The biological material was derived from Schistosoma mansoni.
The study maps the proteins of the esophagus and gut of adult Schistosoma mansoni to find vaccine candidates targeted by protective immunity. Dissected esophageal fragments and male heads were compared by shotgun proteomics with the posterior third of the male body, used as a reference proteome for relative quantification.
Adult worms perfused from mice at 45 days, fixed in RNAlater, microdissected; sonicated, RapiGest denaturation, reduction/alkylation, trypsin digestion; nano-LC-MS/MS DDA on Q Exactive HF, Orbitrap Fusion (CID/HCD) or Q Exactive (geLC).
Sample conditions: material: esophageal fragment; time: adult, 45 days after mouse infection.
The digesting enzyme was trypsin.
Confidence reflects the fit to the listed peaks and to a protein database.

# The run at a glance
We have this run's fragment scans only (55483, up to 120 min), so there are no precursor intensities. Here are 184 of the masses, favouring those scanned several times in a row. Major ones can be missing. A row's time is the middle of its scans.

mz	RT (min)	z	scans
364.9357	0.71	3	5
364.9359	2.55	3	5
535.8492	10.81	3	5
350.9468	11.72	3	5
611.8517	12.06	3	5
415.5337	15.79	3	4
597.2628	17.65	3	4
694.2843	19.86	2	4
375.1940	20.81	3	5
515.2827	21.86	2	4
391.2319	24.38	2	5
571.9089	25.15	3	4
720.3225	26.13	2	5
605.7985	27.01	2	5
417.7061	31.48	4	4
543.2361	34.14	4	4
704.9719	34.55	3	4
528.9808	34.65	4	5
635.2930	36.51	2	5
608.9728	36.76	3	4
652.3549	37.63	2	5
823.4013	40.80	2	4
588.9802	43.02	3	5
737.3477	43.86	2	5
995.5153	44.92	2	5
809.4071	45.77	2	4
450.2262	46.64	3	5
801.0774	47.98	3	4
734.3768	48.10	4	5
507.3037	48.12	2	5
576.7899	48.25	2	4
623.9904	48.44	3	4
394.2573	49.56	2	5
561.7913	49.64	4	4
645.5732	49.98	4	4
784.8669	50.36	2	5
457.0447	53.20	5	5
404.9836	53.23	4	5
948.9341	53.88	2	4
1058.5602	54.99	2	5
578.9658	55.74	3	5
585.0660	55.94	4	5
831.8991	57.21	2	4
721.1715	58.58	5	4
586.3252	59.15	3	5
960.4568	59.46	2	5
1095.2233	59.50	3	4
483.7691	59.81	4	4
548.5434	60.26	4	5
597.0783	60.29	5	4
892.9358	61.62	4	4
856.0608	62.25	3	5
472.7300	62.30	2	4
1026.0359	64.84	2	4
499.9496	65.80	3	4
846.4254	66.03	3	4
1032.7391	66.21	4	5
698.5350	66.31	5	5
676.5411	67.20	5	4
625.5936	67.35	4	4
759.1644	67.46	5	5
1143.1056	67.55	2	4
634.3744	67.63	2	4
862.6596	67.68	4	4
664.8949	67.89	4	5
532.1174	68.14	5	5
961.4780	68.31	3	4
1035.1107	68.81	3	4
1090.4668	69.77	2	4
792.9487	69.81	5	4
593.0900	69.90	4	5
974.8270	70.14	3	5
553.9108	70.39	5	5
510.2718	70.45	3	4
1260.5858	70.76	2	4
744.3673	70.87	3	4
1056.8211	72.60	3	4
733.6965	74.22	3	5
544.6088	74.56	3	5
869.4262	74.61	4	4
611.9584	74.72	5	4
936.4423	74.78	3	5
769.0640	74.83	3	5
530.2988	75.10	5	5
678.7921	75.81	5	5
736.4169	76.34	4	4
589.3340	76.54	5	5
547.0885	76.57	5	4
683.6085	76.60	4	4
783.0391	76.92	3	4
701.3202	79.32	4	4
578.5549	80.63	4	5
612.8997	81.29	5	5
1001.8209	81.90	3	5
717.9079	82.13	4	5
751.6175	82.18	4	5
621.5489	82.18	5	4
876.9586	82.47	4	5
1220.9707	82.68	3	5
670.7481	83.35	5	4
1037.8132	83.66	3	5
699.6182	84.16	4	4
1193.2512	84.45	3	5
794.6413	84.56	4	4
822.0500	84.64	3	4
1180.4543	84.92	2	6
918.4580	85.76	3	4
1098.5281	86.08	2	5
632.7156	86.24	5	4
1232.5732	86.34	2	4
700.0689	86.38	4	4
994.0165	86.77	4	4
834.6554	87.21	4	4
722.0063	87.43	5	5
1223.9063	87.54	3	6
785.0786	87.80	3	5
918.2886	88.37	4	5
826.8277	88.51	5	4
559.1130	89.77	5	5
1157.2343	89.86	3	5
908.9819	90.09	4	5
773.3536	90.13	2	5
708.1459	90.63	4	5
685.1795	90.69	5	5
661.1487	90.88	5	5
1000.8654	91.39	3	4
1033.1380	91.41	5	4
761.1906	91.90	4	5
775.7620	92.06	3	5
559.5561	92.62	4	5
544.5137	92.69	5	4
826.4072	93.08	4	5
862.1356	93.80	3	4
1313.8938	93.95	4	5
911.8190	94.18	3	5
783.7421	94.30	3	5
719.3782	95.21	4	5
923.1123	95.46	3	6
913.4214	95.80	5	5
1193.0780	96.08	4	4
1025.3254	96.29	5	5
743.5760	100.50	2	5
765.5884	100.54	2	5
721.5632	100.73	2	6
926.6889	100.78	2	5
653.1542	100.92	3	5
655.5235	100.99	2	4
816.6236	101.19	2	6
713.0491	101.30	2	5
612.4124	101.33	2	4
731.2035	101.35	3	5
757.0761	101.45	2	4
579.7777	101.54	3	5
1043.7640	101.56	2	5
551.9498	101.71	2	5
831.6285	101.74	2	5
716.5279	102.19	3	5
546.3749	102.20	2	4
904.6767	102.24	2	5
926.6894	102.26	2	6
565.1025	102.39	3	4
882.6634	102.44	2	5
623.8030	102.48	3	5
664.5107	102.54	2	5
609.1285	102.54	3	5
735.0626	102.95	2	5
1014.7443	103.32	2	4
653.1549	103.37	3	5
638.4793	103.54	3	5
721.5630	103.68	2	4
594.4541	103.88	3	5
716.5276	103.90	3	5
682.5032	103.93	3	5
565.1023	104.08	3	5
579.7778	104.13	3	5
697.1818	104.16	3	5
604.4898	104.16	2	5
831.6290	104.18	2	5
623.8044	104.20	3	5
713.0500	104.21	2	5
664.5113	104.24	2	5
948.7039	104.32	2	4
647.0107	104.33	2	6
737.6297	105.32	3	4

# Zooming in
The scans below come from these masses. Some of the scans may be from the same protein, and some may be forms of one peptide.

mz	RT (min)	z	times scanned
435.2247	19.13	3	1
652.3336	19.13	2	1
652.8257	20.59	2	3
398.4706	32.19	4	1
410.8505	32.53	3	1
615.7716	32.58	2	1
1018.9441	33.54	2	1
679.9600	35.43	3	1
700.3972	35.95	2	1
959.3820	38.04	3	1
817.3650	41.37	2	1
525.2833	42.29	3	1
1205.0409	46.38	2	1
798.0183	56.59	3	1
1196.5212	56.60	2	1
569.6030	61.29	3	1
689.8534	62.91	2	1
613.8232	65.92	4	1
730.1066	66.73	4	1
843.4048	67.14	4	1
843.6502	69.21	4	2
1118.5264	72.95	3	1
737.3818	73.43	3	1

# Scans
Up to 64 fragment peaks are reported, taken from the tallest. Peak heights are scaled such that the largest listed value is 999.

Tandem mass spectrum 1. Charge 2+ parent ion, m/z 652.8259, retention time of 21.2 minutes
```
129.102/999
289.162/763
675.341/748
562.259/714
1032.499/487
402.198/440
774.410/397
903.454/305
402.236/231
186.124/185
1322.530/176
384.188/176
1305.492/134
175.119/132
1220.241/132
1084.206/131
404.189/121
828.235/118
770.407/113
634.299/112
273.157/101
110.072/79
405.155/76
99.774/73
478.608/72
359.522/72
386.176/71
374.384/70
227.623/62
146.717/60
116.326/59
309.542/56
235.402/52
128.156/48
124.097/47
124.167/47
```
What each peak is:
ion	m/z
y3	289.162
y7	675.341
y6	562.259
y10	1032.499
b4	402.198
y8	774.410
y9	903.454
int(GK)	186.124
b4-H2O	384.188
y1	175.119
y4	404.189
b3	273.157
y4-H2O	386.176
Potential peptides:
  SGKEEVIGTN[Deamidated]GGR (prob. 99%)
From: Basement membrane-specific heparan sulfate proteoglycan core protein (A0A5K4F322)

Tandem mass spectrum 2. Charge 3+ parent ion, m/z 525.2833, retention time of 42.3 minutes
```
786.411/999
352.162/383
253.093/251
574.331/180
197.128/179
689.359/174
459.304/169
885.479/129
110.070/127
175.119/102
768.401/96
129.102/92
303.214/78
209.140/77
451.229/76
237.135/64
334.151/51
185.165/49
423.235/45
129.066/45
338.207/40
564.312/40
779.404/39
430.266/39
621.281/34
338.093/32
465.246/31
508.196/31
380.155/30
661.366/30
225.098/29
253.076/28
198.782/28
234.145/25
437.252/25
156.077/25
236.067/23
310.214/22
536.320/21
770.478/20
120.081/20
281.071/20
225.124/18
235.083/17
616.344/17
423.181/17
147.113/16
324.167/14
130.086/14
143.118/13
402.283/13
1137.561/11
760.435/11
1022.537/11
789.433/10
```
What each peak is:
ion	m/z
y7	786.411
int(VDH)	352.162
int(DH)	253.093
y5	574.331
a2	197.128
b6	689.359
y4	459.304
b8	885.479
Imm-H	110.070
y1	175.119
y7-H2O	768.401
y2	303.214
int(HV-CO)	209.140
int(VDHV)	451.229
int(HV)	237.135
b3	338.207
int(IVDH)	465.246
a6	661.366
int(DH-CO)	225.098
a3	310.214
b2	225.124
y3	402.283
y10	1137.561
y9	1022.537
Potential peptides:
  [Gln->pyro-Glu]-QIIVDHVPDDGVKR (prob. 99%)
From: Basement membrane-specific heparan sulfate proteoglycan core protein (A0A5K4F322)

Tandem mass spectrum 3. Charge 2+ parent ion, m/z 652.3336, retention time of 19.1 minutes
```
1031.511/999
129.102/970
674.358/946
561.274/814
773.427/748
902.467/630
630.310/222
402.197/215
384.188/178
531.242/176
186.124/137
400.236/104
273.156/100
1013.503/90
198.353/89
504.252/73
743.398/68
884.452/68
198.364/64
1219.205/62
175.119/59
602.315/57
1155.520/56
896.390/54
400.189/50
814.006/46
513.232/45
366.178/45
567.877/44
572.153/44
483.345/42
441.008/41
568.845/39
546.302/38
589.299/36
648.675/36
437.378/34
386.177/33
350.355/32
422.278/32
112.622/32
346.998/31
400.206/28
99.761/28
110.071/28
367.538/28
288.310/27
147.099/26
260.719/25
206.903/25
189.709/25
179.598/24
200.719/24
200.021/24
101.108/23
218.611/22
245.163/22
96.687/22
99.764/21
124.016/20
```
Relative to scan 1, the neutral mass is about 0.98 Da lighter. Shared peaks include that scan's b3, b4 and y1. Moved by the same mass: that scan's y6 to 561.274, y7 to 674.358, y8 to 773.427, y9 to 902.467, y10 to 1031.511.
What each peak is:
ion	m/z
y10	1031.511
y7	674.358
y6	561.274
y8	773.427
y9	902.467
b6	630.310
b4	402.197
b4-H2O	384.188
b5	531.242
int(GK)	186.124
b3	273.156
y10-H2O	1013.503
y5	504.252
b7	743.398
y1	175.119
a6	602.315
b5-H2O	513.232
y4-NH3	386.177
Imm-K	101.108
a3	245.163
Potential peptides:
  SGKEEVIGTNGGR (prob. 99%)
From: Basement membrane-specific heparan sulfate proteoglycan core protein (A0A5K4F322)

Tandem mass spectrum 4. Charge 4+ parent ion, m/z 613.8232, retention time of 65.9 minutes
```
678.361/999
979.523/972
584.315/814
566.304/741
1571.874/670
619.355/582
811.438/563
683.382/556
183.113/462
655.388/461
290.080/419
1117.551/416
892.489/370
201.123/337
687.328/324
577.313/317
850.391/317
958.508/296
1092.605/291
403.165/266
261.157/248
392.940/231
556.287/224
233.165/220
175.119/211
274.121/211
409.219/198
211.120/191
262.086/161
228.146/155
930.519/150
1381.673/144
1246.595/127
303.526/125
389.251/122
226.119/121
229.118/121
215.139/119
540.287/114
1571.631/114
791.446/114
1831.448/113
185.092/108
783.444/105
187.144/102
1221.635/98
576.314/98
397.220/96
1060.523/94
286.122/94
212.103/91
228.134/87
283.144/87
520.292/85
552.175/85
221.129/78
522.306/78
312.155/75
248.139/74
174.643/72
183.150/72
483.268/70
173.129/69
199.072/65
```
What each peak is:
ion	m/z
y7	678.361
y10	979.523
b6	584.315
b6-H2O	566.304
b8	811.438
b7	683.382
int(TV-H2O)	183.113
a7	655.388
int(C[Carbamidomethyl]E)	290.080
y9	892.489
int(TV)	201.123
y6	577.313
b9	958.508
y11	1092.605
int(LC[Carbamidomethyl]E)	403.165
y3	261.157
int(LC[Carbamidomethyl])	274.121
b2-NH3	211.120
int(C[Carbamidomethyl]E-CO)	262.086
b2	228.146
a9	930.519
y13	1381.673
y4	389.251
int(TI)	215.139
y8	791.446
a8	783.444
int(TI-CO)	187.144
b8-H2O^2	397.220
int(VQ)	228.134
y5	520.292
b5	483.268
int(TV-CO)	173.129
Potential peptides:
  ARPGTTVQFLC[Carbamidomethyl]ELSTITGMKGGK (prob. 99%)
From: Basement membrane-specific heparan sulfate proteoglycan core protein (A0A5K4F322)
Probable co-eluting peptide: LDPNKGPMIDKEGPIYMFFSR, 4+, precursor 614.56. Ions: y1 175.119, b2 229.118, y3 409.219, y4 556.287, y5 687.328, y6 850.391, y8 1060.523, y9 1117.551, y10 1246.595

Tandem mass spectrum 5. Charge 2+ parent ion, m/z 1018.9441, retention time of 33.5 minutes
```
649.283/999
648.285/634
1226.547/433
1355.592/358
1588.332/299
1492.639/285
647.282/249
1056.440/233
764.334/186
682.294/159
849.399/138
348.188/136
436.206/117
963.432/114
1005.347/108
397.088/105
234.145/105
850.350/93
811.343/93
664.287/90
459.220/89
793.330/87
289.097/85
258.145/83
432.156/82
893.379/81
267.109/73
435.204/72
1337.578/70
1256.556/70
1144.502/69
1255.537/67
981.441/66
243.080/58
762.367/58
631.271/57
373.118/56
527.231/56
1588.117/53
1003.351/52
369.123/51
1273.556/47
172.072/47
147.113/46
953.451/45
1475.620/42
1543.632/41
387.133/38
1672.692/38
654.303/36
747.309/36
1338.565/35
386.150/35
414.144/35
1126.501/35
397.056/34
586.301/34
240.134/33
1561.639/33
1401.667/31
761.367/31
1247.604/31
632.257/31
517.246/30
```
What each peak is:
ion	m/z
y10	1226.547
y11	1355.592
y12	1492.639
y8	1056.440
y6	764.334
b6	682.294
y3	348.188
b9-H2O	963.432
y2	234.145
b8-H2O	850.350
b7	811.343
b6-H2O	664.287
y4-NH3	459.220
b7-H2O	793.330
int(C[Carbamidomethyl]Q)	289.097
b4	432.156
y7	893.379
int(HE)	267.109
y11-H2O	1337.578
b10	1144.502
b11-H2O	1255.537
b9	981.441
b2-H2O	243.080
b5-H2O	527.231
b11	1273.556
int(GN)	172.072
y1	147.113
a9	953.451
y12-NH3	1475.620
b13-H2O	1543.632
b14-NH3	1672.692
a6	654.303
y6-NH3	747.309
y11-NH3	1338.565
b4-H2O	414.144
b10-H2O	1126.501
y5-H2O	586.301
b13	1561.639
Potential peptides:
  EMGNIHEGLYEC[Carbamidomethyl]QQNSK (prob. 99%)
From: Basement membrane-specific heparan sulfate proteoglycan core protein (A0A5K4F322)

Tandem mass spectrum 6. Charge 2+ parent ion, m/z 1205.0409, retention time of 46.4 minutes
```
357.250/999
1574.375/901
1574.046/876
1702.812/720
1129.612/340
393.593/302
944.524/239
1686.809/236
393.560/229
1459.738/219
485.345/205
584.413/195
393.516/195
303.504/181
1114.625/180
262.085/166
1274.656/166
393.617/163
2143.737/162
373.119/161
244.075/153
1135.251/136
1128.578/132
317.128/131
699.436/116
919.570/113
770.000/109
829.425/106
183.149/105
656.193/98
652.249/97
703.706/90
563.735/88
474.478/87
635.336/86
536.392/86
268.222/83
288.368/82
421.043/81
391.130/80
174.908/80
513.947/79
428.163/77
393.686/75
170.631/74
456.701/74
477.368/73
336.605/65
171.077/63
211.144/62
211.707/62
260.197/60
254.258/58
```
What each peak is:
ion	m/z
y3	357.250
y15	1702.812
y8	944.524
y13	1459.738
y4	485.345
y5	584.413
y10	1114.625
b2	262.085
y11	1274.656
b3-H2O	373.119
b2-H2O	244.075
int(C[Carbamidomethyl]GV)	317.128
y6	699.436
b3	391.130
y2	260.197
Potential peptides:
  C[Carbamidomethyl]TEC[Carbamidomethyl]GVNENAC[Carbamidomethyl]GLMNDVKPLK (prob. 99%)
From: Basement membrane-specific heparan sulfate proteoglycan core protein (A0A5K4F322)

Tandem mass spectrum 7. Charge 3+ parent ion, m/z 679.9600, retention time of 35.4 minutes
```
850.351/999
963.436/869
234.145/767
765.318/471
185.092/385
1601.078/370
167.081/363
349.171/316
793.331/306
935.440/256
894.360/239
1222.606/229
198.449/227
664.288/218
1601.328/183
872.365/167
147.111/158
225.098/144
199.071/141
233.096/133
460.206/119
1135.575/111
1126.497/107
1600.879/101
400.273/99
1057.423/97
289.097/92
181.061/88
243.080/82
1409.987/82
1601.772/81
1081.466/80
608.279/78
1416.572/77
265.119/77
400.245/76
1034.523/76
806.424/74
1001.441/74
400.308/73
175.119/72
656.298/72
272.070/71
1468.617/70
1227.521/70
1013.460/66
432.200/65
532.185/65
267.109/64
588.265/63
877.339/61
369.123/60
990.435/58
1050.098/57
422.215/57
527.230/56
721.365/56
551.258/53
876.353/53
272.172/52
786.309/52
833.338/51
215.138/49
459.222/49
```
Relative to scan 5, this peptide measures about 0.98 Da heavier. Shared peaks include that scan's y1 and y2. Shifted by that mass: that scan's y3 to 349.171, y6 to 765.318, y7 to 894.360, y8 to 1057.423, y10 to 1227.521.
What each peak is:
ion	m/z
b8-H2O	850.351
b9-H2O	963.436
y2	234.145
y6	765.318
y3	349.171
b7-H2O	793.331
y7	894.360
b6-H2O	664.288
y1	147.111
a2	233.096
y4-NH3	460.206
b10-H2O	1126.497
y8	1057.423
int(C[Carbamidomethyl]Q)	289.097
b2-H2O	243.080
y10	1227.521
int(C[Carbamidomethyl]QQN[Deamidated])	532.185
int(HE)	267.109
y5-NH3	588.265
y7-NH3	877.339
int(GNIH)	422.215
b5-H2O	527.230
y7-H2O	876.353
y4-H2O	459.222
Potential peptides:
  EMGNIHEGLYEC[Carbamidomethyl]QQN[Deamidated]SK (prob. 90%)
From: Basement membrane-specific heparan sulfate proteoglycan core protein (A0A5K4F322)

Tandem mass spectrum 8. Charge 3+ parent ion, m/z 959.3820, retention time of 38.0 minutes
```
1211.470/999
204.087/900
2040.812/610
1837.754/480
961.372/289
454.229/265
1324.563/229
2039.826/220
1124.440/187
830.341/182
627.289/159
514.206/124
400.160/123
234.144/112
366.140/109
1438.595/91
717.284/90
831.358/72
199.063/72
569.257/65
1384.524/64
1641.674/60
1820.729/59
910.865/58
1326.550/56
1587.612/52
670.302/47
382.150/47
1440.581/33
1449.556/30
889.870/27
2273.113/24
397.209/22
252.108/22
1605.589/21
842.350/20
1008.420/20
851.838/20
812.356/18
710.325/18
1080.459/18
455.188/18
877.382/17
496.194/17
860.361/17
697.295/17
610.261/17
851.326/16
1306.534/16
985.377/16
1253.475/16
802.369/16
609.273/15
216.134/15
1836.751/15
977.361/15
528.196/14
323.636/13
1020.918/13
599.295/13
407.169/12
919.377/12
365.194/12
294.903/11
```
What each peak is:
ion	m/z
y10	1211.470
ox HexNAc	204.087
Y1	2040.812
Y0	1837.754
y8	961.372
y4	454.229
y11	1324.563
y9	1124.440
y7	830.341
b5	627.289
b4	514.206
b3	400.160
y2	234.144
ox HexHexNAc	366.140
y12	1438.595
y5	569.257
b11	1384.524
b13-NH3	1587.612
y6	670.302
b3-H2O	382.150
y3	397.209
int(HN)	252.108
b8	1008.420
b7	877.382
b4-H2O	496.194
b7-NH3	860.361
b6-NH3	697.295
b5-NH3	610.261
y11-H2O	1306.534
b5-H2O	609.273
y2-H2O	216.134
ox Hex2HexNAc	528.196
Y1^2	1020.918
a5	599.295
Y0^2	919.377
int(HNI)	365.194
Potential peptides:
  FDHNISYMC[Carbamidomethyl]TDGYSK with an N-glycan of about 1038 Da, composition not settled (prob. 90%)
From: Basement membrane-specific heparan sulfate proteoglycan core protein (A0A5K4F322)

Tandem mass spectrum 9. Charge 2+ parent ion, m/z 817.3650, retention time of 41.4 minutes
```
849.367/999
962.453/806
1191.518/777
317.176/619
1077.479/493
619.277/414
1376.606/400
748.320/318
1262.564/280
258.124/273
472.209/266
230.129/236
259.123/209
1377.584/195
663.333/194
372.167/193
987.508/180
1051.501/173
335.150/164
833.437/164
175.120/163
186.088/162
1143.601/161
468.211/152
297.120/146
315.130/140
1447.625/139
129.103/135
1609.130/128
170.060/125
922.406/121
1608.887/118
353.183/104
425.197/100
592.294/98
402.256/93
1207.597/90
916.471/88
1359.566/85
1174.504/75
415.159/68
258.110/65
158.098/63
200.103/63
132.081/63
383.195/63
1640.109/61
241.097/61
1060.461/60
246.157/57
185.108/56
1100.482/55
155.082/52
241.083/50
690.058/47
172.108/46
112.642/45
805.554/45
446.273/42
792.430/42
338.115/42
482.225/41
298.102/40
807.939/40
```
What each peak is:
ion	m/z
y6	849.367
y7	962.453
y9	1191.518
y8	1077.479
y4	619.277
y11	1376.606
y5	748.320
y10	1262.564
b2	258.124
y3	472.209
a2	230.129
b3	372.167
y2	335.150
y1	175.120
int(AN)	186.088
b4-H2O	425.197
y11-NH3	1359.566
y9-NH3	1174.504
int(NAND)	415.159
y8-NH3	1060.461
Potential peptides:
  WANANDITEFHC[Carbamidomethyl]R (prob. 99%)
From: Basement membrane-specific heparan sulfate proteoglycan core protein (A0A5K4F322)
Probable co-eluting peptide: QADIGVAM[Oxidation]GIAGSDVSK, 2+, precursor 817.91. Ions: b2 200.103, b3 315.130, y6 592.294, y7 663.333, y9 833.437, y13 1207.597

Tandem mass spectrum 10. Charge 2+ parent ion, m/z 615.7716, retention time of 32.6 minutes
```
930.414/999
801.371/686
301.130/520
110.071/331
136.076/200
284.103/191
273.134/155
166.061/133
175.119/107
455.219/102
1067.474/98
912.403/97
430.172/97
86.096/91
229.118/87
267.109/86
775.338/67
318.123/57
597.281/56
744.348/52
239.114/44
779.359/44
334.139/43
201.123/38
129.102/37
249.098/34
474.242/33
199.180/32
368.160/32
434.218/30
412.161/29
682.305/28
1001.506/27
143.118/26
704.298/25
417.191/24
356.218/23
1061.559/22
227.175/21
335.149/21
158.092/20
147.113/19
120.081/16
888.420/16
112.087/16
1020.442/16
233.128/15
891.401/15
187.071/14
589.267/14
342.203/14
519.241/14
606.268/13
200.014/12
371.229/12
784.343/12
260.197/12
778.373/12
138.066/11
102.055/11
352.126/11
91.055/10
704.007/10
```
What each peak is:
ion	m/z
y7	930.414
y6	801.371
b2	301.130
Imm-H	110.071
Imm-Y	136.076
a2	273.134
y1	175.119
y8	1067.474
y7-H2O	912.403
b3	430.172
int(HE)	267.109
y2-NH3	318.123
y4	597.281
y5	744.348
int(HE-CO)	239.114
int(EGF)	334.139
int(HE-H2O)	249.098
int(GFY)	368.160
y3	434.218
b3-H2O	412.161
y3-NH3	417.191
y2	335.149
y1-NH3	158.092
Imm-F	120.081
Imm-R-NH3	112.087
int(EG)	187.071
y6-NH3	784.343
Imm-E	102.055
Potential peptides:
  YHEGFYVC[Carbamidomethyl]R (prob. 99%)
From: Basement membrane-specific heparan sulfate proteoglycan core protein (A0A5K4F322)

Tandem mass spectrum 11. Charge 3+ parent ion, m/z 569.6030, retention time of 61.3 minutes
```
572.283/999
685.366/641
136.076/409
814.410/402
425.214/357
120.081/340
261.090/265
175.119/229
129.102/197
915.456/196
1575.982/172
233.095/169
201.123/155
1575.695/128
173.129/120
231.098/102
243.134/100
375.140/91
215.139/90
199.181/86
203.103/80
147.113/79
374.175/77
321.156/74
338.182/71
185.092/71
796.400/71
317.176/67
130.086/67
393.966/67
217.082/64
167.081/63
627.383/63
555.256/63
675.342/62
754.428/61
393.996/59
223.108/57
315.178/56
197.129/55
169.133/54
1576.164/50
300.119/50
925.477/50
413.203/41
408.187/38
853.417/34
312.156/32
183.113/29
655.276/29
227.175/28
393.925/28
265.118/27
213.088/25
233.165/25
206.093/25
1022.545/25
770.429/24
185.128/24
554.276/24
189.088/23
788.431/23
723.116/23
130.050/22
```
What each peak is:
ion	m/z
y4	572.283
y5	685.366
Imm-Y	136.076
y6	814.410
y3	425.214
Imm-F	120.081
b2	261.090
y1	175.119
y7	915.456
a2	233.095
int(LS)	201.123
int(LS-CO)	173.129
int(ET)	231.098
int(EL)	243.134
int(EL-CO)	215.139
int(TT)	203.103
b3	374.175
y2-NH3	321.156
y2	338.182
int(TT-H2O)	185.092
y6-H2O	796.400
int(SE)	217.082
y4-NH3	555.256
y3-NH3	408.187
int(LS-H2O)	183.113
int(ET-H2O)	213.088
y4-H2O	554.276
int(SE-CO)	189.088
Potential peptides:
  MELSETTTEIFSYR (prob. 99%)
From: Basement membrane-specific heparan sulfate proteoglycan core protein (A0A5K4F322)

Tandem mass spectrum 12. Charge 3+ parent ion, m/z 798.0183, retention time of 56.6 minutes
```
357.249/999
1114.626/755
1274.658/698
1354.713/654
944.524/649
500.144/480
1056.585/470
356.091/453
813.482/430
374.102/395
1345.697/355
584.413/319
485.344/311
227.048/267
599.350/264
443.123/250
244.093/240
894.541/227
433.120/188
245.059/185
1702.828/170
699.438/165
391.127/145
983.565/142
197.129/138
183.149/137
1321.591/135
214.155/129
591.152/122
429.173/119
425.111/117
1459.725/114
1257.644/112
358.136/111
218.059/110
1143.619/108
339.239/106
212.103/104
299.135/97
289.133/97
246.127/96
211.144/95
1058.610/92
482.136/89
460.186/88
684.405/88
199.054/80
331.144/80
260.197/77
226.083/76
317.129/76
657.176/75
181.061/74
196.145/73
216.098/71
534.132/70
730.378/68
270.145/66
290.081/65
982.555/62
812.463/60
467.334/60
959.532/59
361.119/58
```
Relative to scan 6, this peptide measures about 17.03 Da lighter. Recurring here: scan 6's y4, y5, y6, y8, y10, y11, y13 and y15. Shifted by that mass: that scan's b3 to 374.102.
What each peak is:
ion	m/z
y3	357.249
y10	1114.626
y11	1274.658
y8	944.524
b3-H2O	356.091
y7	813.482
b3	374.102
y12	1345.697
y5	584.413
y4	485.344
b2-H2O	227.048
int(NE)	244.093
b2	245.059
y15	1702.828
y6	699.438
int(TEC[Carbamidomethyl])	391.127
int(PL-CO)	183.149
b5	591.152
int(NENA)	429.173
y13	1459.725
y11-NH3	1257.644
int(NEN)	358.136
int(C[Carbamidomethyl]G)	218.059
y3-H2O	339.239
int(PL)	211.144
int(MNDV)	460.186
int(C[Carbamidomethyl]GL)	331.144
y2	260.197
int(NE-H2O)	226.083
int(C[Carbamidomethyl]GV)	317.129
int(NE-CO)	216.098
b4	534.132
y13^2	730.378
int(EC[Carbamidomethyl])	290.081
y4-H2O	467.334
int(MND)	361.119
Potential peptides:
  C[Pyro-carbamidomethyl]TEC[Carbamidomethyl]GVNENAC[Carbamidomethyl]GLMNDVKPLK (prob. 75%)
From: Basement membrane-specific heparan sulfate proteoglycan core protein (A0A5K4F322), if the peptide is right

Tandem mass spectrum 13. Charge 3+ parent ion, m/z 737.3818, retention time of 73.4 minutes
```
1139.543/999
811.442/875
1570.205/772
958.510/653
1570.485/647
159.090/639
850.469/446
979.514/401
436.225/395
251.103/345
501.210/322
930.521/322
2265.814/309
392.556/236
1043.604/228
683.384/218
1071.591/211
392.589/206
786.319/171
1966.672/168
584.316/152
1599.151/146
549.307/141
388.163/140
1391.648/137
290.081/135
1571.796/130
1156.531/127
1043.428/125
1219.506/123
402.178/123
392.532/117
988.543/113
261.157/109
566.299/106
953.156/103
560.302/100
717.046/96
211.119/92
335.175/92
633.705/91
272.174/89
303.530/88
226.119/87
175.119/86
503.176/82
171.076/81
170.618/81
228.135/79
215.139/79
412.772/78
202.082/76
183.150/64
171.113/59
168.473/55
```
Relative to scan 4, this peptide measures about 242.14 Da lighter. Shared peaks include scan 4's b6, b7, b8 and b9. Shifted by that mass: scan 4's y6 to 335.175 (y3 here), y7 to 436.225 (y4 here), y8 to 549.307 (y5 here), y11 to 850.469 (y8 here), y13 to 1139.543 (y10 here).
What each peak is:
ion	m/z
y10	1139.543
b8	811.442
b9	958.510
y8	850.469
y9	979.514
y4	436.225
a9	930.521
a10	1043.604
b7	683.384
b10	1071.591
b6	584.316
y5	549.307
b6-H2O	566.299
b2-NH3	211.119
y3	335.175
Potential peptides:
  ARPGTTVQFLC[Carbamidomethyl]ELSTITGMK (prob. 99%)
From: Basement membrane-specific heparan sulfate proteoglycan core protein (A0A5K4F322)

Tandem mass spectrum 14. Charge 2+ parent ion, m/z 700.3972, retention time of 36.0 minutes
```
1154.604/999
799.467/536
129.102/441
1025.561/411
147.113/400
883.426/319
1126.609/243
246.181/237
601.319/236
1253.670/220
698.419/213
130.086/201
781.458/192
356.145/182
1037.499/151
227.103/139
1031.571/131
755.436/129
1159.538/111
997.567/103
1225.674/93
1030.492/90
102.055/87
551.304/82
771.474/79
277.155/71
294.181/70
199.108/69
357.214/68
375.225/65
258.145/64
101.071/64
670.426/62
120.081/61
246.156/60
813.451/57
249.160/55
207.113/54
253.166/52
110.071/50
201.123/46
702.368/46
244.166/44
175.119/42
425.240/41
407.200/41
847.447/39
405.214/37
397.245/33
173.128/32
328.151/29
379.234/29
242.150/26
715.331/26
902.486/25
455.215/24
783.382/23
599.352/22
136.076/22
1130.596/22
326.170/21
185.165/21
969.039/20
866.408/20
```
What each peak is:
ion	m/z
b10	1154.604
b7	799.467
y1-H2O	129.102
b9	1025.561
y1	147.113
a10	1126.609
y2	246.181
y5	601.319
b11	1253.670
b6	698.419
y1-NH3	130.086
b7-H2O	781.458
int(PEE)	356.145
int(PE)	227.103
a9	997.567
a11	1225.674
Imm-E	102.055
a7	771.474
int(TP)	199.108
y3-H2O	357.214
y3	375.225
a6	670.426
b2-NH3	253.166
int(TV)	201.123
y6	702.368
int(TV-CO)	173.128
int(TPE)	328.151
y8	902.486
int(PEEV)	455.215
b5	599.352
y10	1130.596
Potential peptides:
  IRDLTVTPEEVK (prob. 90%)
From: Basement membrane-specific heparan sulfate proteoglycan core protein (A0A5K4F322)

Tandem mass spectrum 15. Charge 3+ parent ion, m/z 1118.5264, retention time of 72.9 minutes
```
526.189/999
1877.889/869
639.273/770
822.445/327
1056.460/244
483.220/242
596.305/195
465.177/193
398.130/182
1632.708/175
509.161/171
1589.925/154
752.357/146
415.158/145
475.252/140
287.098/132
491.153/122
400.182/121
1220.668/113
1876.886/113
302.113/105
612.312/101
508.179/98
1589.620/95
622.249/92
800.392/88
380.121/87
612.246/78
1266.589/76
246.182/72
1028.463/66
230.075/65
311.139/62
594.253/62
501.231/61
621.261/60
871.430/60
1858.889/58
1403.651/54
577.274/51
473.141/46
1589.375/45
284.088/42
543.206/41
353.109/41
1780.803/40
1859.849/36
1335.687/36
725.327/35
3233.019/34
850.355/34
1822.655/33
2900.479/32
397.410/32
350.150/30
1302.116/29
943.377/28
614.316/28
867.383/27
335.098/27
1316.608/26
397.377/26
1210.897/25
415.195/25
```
What each peak is: none made
Potential peptides: no confident match

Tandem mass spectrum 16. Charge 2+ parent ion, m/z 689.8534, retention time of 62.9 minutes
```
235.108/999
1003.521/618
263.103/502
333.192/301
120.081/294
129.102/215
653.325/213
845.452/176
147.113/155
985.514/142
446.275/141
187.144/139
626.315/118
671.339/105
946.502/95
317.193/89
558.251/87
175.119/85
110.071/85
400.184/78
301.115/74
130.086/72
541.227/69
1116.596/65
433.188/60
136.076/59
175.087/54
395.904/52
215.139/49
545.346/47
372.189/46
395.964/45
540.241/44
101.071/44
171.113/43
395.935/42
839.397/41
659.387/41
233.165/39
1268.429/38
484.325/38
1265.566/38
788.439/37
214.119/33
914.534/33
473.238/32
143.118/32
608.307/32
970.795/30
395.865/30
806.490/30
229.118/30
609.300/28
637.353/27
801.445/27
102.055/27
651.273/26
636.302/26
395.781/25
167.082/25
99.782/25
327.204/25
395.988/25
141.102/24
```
What each peak is:
ion	m/z
a2	235.108
y9	1003.521
b2	263.103
y2	333.192
Imm-F	120.081
y1-H2O	129.102
y7	845.452
y1	147.113
y9-H2O	985.514
y3	446.275
y8	946.502
int(GENV)	400.184
int(GEN)	301.115
y1-NH3	130.086
y10	1116.596
y4	545.346
int(IG)	171.113
y5	659.387
int(NV)	214.119
int(IG-CO)	143.118
Imm-E	102.055
int(NVI)	327.204
Potential peptides:
  DFIGTGENVIWK (prob. 99%)
From: Basement membrane-specific heparan sulfate proteoglycan core protein (A0A5K4F322)

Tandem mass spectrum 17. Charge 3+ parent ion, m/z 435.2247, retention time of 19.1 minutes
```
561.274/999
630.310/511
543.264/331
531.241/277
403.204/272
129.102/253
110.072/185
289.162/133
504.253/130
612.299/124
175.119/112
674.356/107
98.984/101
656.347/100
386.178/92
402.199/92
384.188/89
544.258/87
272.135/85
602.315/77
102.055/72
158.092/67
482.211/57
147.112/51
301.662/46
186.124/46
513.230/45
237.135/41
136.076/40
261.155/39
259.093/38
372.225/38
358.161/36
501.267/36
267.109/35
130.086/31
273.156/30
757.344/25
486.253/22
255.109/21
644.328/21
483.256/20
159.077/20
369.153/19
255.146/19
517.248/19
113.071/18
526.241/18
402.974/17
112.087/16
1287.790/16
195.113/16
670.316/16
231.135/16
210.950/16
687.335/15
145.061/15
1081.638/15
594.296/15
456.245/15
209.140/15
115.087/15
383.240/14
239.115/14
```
The same neutral mass as scan 3, at another charge and at about the same time. The peaks in common include scan 3's b3, b4, b5, b6, y1, y5, y6 and y7.
What each peak is:
ion	m/z
y6	561.274
b6	630.310
y6-H2O	543.264
b5	531.241
y4	403.204
y3	289.162
y5	504.253
b6-H2O	612.299
y1	175.119
y7	674.356
y7-H2O	656.347
y4-NH3	386.178
b4	402.199
b4-H2O	384.188
y3-NH3	272.135
a6	602.315
Imm-E	102.055
y1-NH3	158.092
int(GK)	186.124
b5-H2O	513.230
int(EE)	259.093
int(EEV)	358.161
b3	273.156
int(KEEV)	486.253
int(GT)	159.077
b3-H2O	255.146
Imm-R-NH3	112.087
b2	145.061
Potential peptides:
  SGKEEVIGTNGGR (prob. 99%)
From: Basement membrane-specific heparan sulfate proteoglycan core protein (A0A5K4F322)

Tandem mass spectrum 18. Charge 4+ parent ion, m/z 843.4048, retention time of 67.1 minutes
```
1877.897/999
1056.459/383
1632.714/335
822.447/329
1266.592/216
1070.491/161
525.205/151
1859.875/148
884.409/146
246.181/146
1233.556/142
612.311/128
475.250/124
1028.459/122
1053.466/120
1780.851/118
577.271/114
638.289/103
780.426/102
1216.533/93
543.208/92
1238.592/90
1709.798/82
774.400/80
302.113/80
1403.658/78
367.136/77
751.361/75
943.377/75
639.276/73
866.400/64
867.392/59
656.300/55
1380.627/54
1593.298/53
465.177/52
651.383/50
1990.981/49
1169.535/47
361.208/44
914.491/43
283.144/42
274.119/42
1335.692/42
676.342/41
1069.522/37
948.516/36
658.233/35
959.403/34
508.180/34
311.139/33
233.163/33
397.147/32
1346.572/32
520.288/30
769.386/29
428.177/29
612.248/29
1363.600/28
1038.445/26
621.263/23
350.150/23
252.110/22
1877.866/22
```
What each peak is:
ion	m/z
y17	1877.897
y7	822.447
b9	1070.491
b5-H2O	525.205
y17-H2O	1859.875
b8	884.409
y2	246.181
b10	1233.556
y5	612.311
y4	475.250
b9-NH3	1053.466
y16	1780.851
int(PLHND)	577.271
b6-H2O	638.289
b10-NH3	1216.533
b5	543.208
y15	1709.798
int(DW)	302.113
int(HND)	367.136
b6-NH3	639.276
b8-H2O	866.400
b8-NH3	867.392
b6	656.300
b11	1380.627
int(DWY)	465.177
y18	1990.981
y3	361.208
int(YF-CO)	283.144
int(DW-CO)	274.119
y11	1335.692
int(PLHNDV)	676.342
y19^2	1069.522
int(YF)	311.139
b4-H2O	397.147
b7	769.386
int(PAGSD)	428.177
int(DWYF)	612.248
b11-NH3	1363.600
int(WY)	350.150
int(HN)	252.110
Potential peptides:
  ENGNQLIDWYFIPAGSDDDREIPLHNDVK (prob. 99%)
From: Basement membrane-specific heparan sulfate proteoglycan core protein (A0A5K4F322)
Probable co-eluting peptide: SHISLLEPAPSSYELPKPLTPSPINISSQLIKPSLDQSK, 5+, precursor 843.26. Ions: b6 651.383, y7 774.400, b7 780.426, b9 948.516

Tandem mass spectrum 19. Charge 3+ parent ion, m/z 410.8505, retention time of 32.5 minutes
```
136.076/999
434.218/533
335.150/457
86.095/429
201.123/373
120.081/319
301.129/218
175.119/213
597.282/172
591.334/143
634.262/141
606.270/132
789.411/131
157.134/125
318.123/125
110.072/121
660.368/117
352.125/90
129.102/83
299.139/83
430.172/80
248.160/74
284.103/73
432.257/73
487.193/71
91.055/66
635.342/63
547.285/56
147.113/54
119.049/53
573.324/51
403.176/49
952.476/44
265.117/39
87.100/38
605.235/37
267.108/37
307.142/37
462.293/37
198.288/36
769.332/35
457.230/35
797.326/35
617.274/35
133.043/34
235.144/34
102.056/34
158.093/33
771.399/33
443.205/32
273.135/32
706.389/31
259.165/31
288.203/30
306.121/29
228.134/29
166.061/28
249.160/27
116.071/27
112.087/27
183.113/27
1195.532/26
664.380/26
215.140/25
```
Same neutral mass as scan 10, in a different charge state and at about the same time. Shared peaks include scan 10's b2, b3, y1, y2, y3 and y4.
What each peak is:
ion	m/z
Imm-Y	136.076
y3	434.218
y2	335.150
Imm-F	120.081
b2	301.129
y1	175.119
y4	597.282
b5	634.262
a5	606.270
y2-NH3	318.123
Imm-H	110.072
b3	430.172
b4	487.193
int(HE)	267.108
a6	769.332
b6	797.326
Imm-C(cam)	133.043
Imm-E	102.056
y1-NH3	158.093
a2	273.135
Imm-R-NH3	112.087
Potential peptides:
  YHEGFYVC[Carbamidomethyl]R (prob. 99%)
From: Basement membrane-specific heparan sulfate proteoglycan core protein (A0A5K4F322)

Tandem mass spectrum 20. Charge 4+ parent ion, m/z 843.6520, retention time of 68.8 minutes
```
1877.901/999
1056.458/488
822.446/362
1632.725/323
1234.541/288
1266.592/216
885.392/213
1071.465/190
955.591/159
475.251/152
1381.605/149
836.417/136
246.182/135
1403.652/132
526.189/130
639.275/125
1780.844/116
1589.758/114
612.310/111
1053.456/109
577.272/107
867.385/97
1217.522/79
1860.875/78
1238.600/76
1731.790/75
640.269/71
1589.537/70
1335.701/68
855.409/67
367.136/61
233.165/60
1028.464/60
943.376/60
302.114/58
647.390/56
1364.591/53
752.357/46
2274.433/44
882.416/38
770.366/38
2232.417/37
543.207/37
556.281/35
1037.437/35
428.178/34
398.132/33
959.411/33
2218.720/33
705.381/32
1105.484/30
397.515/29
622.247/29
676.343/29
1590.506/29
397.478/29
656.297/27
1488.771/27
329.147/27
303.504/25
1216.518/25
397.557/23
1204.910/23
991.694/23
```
Against scan 18, this peptide measures about 0.99 Da heavier. Shared peaks include scan 18's y2, y4, y5, y7, y11, y16 and y17. Moved by the same mass: that scan's b7 to 770.366, b8 to 885.392, b9 to 1071.465, b10 to 1234.541, b11 to 1381.605.
What each peak is:
ion	m/z
y17	1877.901
y7	822.446
b10	1234.541
b8	885.392
b9	1071.465
y4	475.251
b11	1381.605
y2	246.182
b5-H2O	526.189
b6-H2O	639.275
y16	1780.844
y5	612.310
b9-H2O	1053.456
int(PLHND)	577.272
b8-H2O	867.385
b10-NH3	1217.522
y17-NH3	1860.875
y11	1335.701
y15^2	855.409
int(HND)	367.136
int(DW)	302.114
b11-NH3	1364.591
b7-H2O	752.357
y16-NH3^2	882.416
b7	770.366
int(PAGSDD)	543.207
int(PAGSD)	428.178
b4-H2O	398.132
int(PLHNDV)	676.343
int(NDV)	329.147
b10-H2O	1216.518
Potential peptides:
  EN[Deamidated]GNQLIDWYFIPAGSDDDREIPLHNDVK (prob. 75%)
  ENGN[Deamidated]QLIDWYFIPAGSDDDREIPLHNDVK (prob. 15%)
These differ only in where the modification sits.
From: Basement membrane-specific heparan sulfate proteoglycan core protein (A0A5K4F322)

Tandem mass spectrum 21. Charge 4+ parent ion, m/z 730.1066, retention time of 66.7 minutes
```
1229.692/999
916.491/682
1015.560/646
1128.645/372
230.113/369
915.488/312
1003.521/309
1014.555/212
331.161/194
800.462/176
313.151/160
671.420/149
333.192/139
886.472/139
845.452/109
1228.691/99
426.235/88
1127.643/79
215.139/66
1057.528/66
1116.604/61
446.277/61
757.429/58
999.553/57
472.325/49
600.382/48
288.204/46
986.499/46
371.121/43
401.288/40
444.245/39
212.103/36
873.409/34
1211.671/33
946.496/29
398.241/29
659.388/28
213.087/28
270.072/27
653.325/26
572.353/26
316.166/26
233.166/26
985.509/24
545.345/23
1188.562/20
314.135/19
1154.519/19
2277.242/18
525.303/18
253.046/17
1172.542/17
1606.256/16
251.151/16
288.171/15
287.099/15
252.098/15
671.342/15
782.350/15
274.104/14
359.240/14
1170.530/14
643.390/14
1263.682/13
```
Relative to scan 16, the neutral mass is about 1538.71 Da heavier. Recurring here: that scan's y2, y3, y4, y5, y7, y8, y9 and y10.
What each peak is:
ion	m/z
y9	1003.521
y2	333.192
y7	845.452
y10	1116.604
y3	446.277
y9-NH3	986.499
b4-NH3	371.121
y8	946.496
y5	659.388
b3-NH3	270.072
y2-NH3	316.166
y9-H2O	985.509
y4	545.345
b3	287.099
y11	1263.682
Potential peptides:
  NGDTLELHC[Carbamidomethyl]ELEKDFIGTGENVIWK (prob. 90%)
From: Basement membrane-specific heparan sulfate proteoglycan core protein (A0A5K4F322)
Probable co-eluting peptide: TQTLVDEAQALLR, 2+, precursor 729.40. Ions: b2 230.113, y2 288.204, b3 331.161, y3 401.288, b4 444.245, y4 472.325, y5 600.382, y6 671.420, y7 800.462, y8 915.488, y9 1014.555, y10 1127.643, y11 1228.691

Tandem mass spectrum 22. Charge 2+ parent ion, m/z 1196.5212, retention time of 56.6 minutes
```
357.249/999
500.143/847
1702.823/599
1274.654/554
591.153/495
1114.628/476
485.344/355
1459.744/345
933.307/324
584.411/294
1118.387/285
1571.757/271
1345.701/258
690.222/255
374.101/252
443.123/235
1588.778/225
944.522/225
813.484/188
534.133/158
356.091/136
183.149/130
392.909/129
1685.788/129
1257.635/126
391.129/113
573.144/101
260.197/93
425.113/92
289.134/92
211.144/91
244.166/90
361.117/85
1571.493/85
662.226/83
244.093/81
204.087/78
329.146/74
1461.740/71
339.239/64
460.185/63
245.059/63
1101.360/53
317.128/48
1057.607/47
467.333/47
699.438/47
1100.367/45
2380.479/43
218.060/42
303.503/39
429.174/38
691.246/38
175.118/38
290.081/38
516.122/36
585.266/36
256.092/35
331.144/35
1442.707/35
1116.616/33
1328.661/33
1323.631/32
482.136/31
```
Relative to scan 6, this peptide measures about 17.04 Da lighter. The peaks in common include that scan's y4, y5, y6, y8, y10, y11, y13 and y15.
What each peak is:
ion	m/z
y3	357.249
y15	1702.823
y11	1274.654
b5	591.153
y10	1114.628
y4	485.344
y13	1459.744
b8	933.307
y5	584.411
b10	1118.387
y14-NH3	1571.757
y12	1345.701
b6	690.222
b3	374.101
y14	1588.778
y8	944.522
y7	813.484
b4	534.133
b3-H2O	356.091
int(PL-CO)	183.149
y15-NH3	1685.788
y11-NH3	1257.635
int(TEC[Carbamidomethyl])	391.129
b5-H2O	573.144
y2	260.197
int(PL)	211.144
int(MND)	361.117
a6	662.226
int(NE)	244.093
int(NDV)	329.146
y3-H2O	339.239
int(MNDV)	460.185
b2	245.059
b10-NH3	1101.360
int(C[Carbamidomethyl]GV)	317.128
y9	1057.607
y4-H2O	467.333
y6	699.438
b10-H2O	1100.367
int(C[Carbamidomethyl]G)	218.060
int(NENA)	429.174
int(EC[Carbamidomethyl])	290.081
b4-H2O	516.122
int(C[Carbamidomethyl]GL)	331.144
y13-NH3	1442.707
y12-NH3	1328.661
Potential peptides:
  C[Pyro-carbamidomethyl]TEC[Carbamidomethyl]GVNENAC[Carbamidomethyl]GLMNDVKPLK (prob. 75%)
From: Basement membrane-specific heparan sulfate proteoglycan core protein (A0A5K4F322), if the peptide is right

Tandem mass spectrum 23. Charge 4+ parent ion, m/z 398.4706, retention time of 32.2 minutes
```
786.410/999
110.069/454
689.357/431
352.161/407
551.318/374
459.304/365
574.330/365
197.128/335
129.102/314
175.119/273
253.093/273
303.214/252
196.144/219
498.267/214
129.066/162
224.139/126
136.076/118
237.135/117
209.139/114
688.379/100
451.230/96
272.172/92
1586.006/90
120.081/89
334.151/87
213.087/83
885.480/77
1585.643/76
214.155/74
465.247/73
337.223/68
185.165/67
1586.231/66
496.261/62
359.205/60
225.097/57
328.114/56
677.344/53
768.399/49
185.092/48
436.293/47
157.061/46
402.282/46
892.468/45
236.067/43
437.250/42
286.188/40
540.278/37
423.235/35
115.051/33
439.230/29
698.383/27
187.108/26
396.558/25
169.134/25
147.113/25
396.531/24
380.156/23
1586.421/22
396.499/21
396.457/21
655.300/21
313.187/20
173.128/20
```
Relative to scan 2, the neutral mass is about 17.03 Da heavier. The peaks in common include scan 2's y1, y2, y3, y4, y5 and y7.
What each peak is:
ion	m/z
y7	786.410
Imm-H	110.069
y6	689.357
int(VDH)	352.161
b5-H2O	551.318
y4	459.304
y5	574.330
int(VP)	197.128
y1	175.119
int(DH)	253.093
y2	303.214
b2-H2O	224.139
int(HV)	237.135
int(HV-CO)	209.139
b6-H2O	688.379
int(VDHV)	451.230
int(PD)	213.087
y8	885.480
a2	214.155
int(IVDH)	465.247
b3-H2O	337.223
int(DH-CO)	225.097
int(PDD)	328.114
y7-H2O	768.399
int(PD-CO)	185.092
b4-H2O	436.293
y3	402.282
y2-NH3	286.188
int(VP-CO)	169.134
Potential peptides:
  QIIVDHVPDDGVKR (prob. 99%)
From: Basement membrane-specific heparan sulfate proteoglycan core protein (A0A5K4F322)

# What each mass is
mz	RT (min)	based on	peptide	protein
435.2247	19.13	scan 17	SGKEEVIGTNGGR	Basement membrane-specific heparan sulfate proteoglycan core protein (A0A5K4F322)
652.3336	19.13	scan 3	SGKEEVIGTNGGR	Basement membrane-specific heparan sulfate proteoglycan core protein (A0A5K4F322)
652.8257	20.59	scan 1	SGKEEVIGTN[Deamidated]GGR	Basement membrane-specific heparan sulfate proteoglycan core protein (A0A5K4F322)
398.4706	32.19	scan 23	QIIVDHVPDDGVKR	Basement membrane-specific heparan sulfate proteoglycan core protein (A0A5K4F322)
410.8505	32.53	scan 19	YHEGFYVC[Carbamidomethyl]R	Basement membrane-specific heparan sulfate proteoglycan core protein (A0A5K4F322)
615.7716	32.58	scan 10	YHEGFYVC[Carbamidomethyl]R	Basement membrane-specific heparan sulfate proteoglycan core protein (A0A5K4F322)
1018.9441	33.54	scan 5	EMGNIHEGLYEC[Carbamidomethyl]QQNSK	Basement membrane-specific heparan sulfate proteoglycan core protein (A0A5K4F322)
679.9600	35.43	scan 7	EMGNIHEGLYEC[Carbamidomethyl]QQN[Deamidated]SK	Basement membrane-specific heparan sulfate proteoglycan core protein (A0A5K4F322)
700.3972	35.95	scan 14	IRDLTVTPEEVK	Basement membrane-specific heparan sulfate proteoglycan core protein (A0A5K4F322)
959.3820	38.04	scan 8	FDHNISYMC[Carbamidomethyl]TDGYSK plus an N-glycan near 1038 Da; its composition is open	Basement membrane-specific heparan sulfate proteoglycan core protein (A0A5K4F322)
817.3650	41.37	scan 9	WANANDITEFHC[Carbamidomethyl]R	Basement membrane-specific heparan sulfate proteoglycan core protein (A0A5K4F322)
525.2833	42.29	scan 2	[Gln->pyro-Glu]-QIIVDHVPDDGVKR	Basement membrane-specific heparan sulfate proteoglycan core protein (A0A5K4F322)
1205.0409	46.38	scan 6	C[Carbamidomethyl]TEC[Carbamidomethyl]GVNENAC[Carbamidomethyl]GLMNDVKPLK	Basement membrane-specific heparan sulfate proteoglycan core protein (A0A5K4F322)
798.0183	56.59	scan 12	C[Pyro-carbamidomethyl]TEC[Carbamidomethyl]GVNENAC[Carbamidomethyl]GLMNDVKPLK (uncertain)	Basement membrane-specific heparan sulfate proteoglycan core protein (A0A5K4F322), if the peptide is right
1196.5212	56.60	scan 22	C[Pyro-carbamidomethyl]TEC[Carbamidomethyl]GVNENAC[Carbamidomethyl]GLMNDVKPLK (uncertain)	Basement membrane-specific heparan sulfate proteoglycan core protein (A0A5K4F322), if the peptide is right
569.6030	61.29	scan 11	MELSETTTEIFSYR	Basement membrane-specific heparan sulfate proteoglycan core protein (A0A5K4F322)
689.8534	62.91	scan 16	DFIGTGENVIWK	Basement membrane-specific heparan sulfate proteoglycan core protein (A0A5K4F322)
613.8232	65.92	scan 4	ARPGTTVQFLC[Carbamidomethyl]ELSTITGMKGGK	Basement membrane-specific heparan sulfate proteoglycan core protein (A0A5K4F322)
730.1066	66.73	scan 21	NGDTLELHC[Carbamidomethyl]ELEKDFIGTGENVIWK	Basement membrane-specific heparan sulfate proteoglycan core protein (A0A5K4F322)
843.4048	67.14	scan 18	ENGNQLIDWYFIPAGSDDDREIPLHNDVK	Basement membrane-specific heparan sulfate proteoglycan core protein (A0A5K4F322)
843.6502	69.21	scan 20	EN[Deamidated]GNQLIDWYFIPAGSDDDREIPLHNDVK (site uncertain)	Basement membrane-specific heparan sulfate proteoglycan core protein (A0A5K4F322)
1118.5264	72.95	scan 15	no label	-
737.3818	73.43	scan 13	ARPGTTVQFLC[Carbamidomethyl]ELSTITGMK	Basement membrane-specific heparan sulfate proteoglycan core protein (A0A5K4F322)

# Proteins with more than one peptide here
- Scans 1, 2, 3, 4, 5, 6, 7, 8, 9, 10, 11, 13, 14, 16, 17, 18, 19, 20, 21 and 23: 14 peptides of Basement membrane-specific heparan sulfate proteoglycan core protein (A0A5K4F322). These scans cover residues 376-389, 424-462, 487-503, 528-540, 545-573, 594-602, 616-650, 663-675, 686-700 and 747-767 of its 6807 residues. Scans 12 and 22 may belong here too.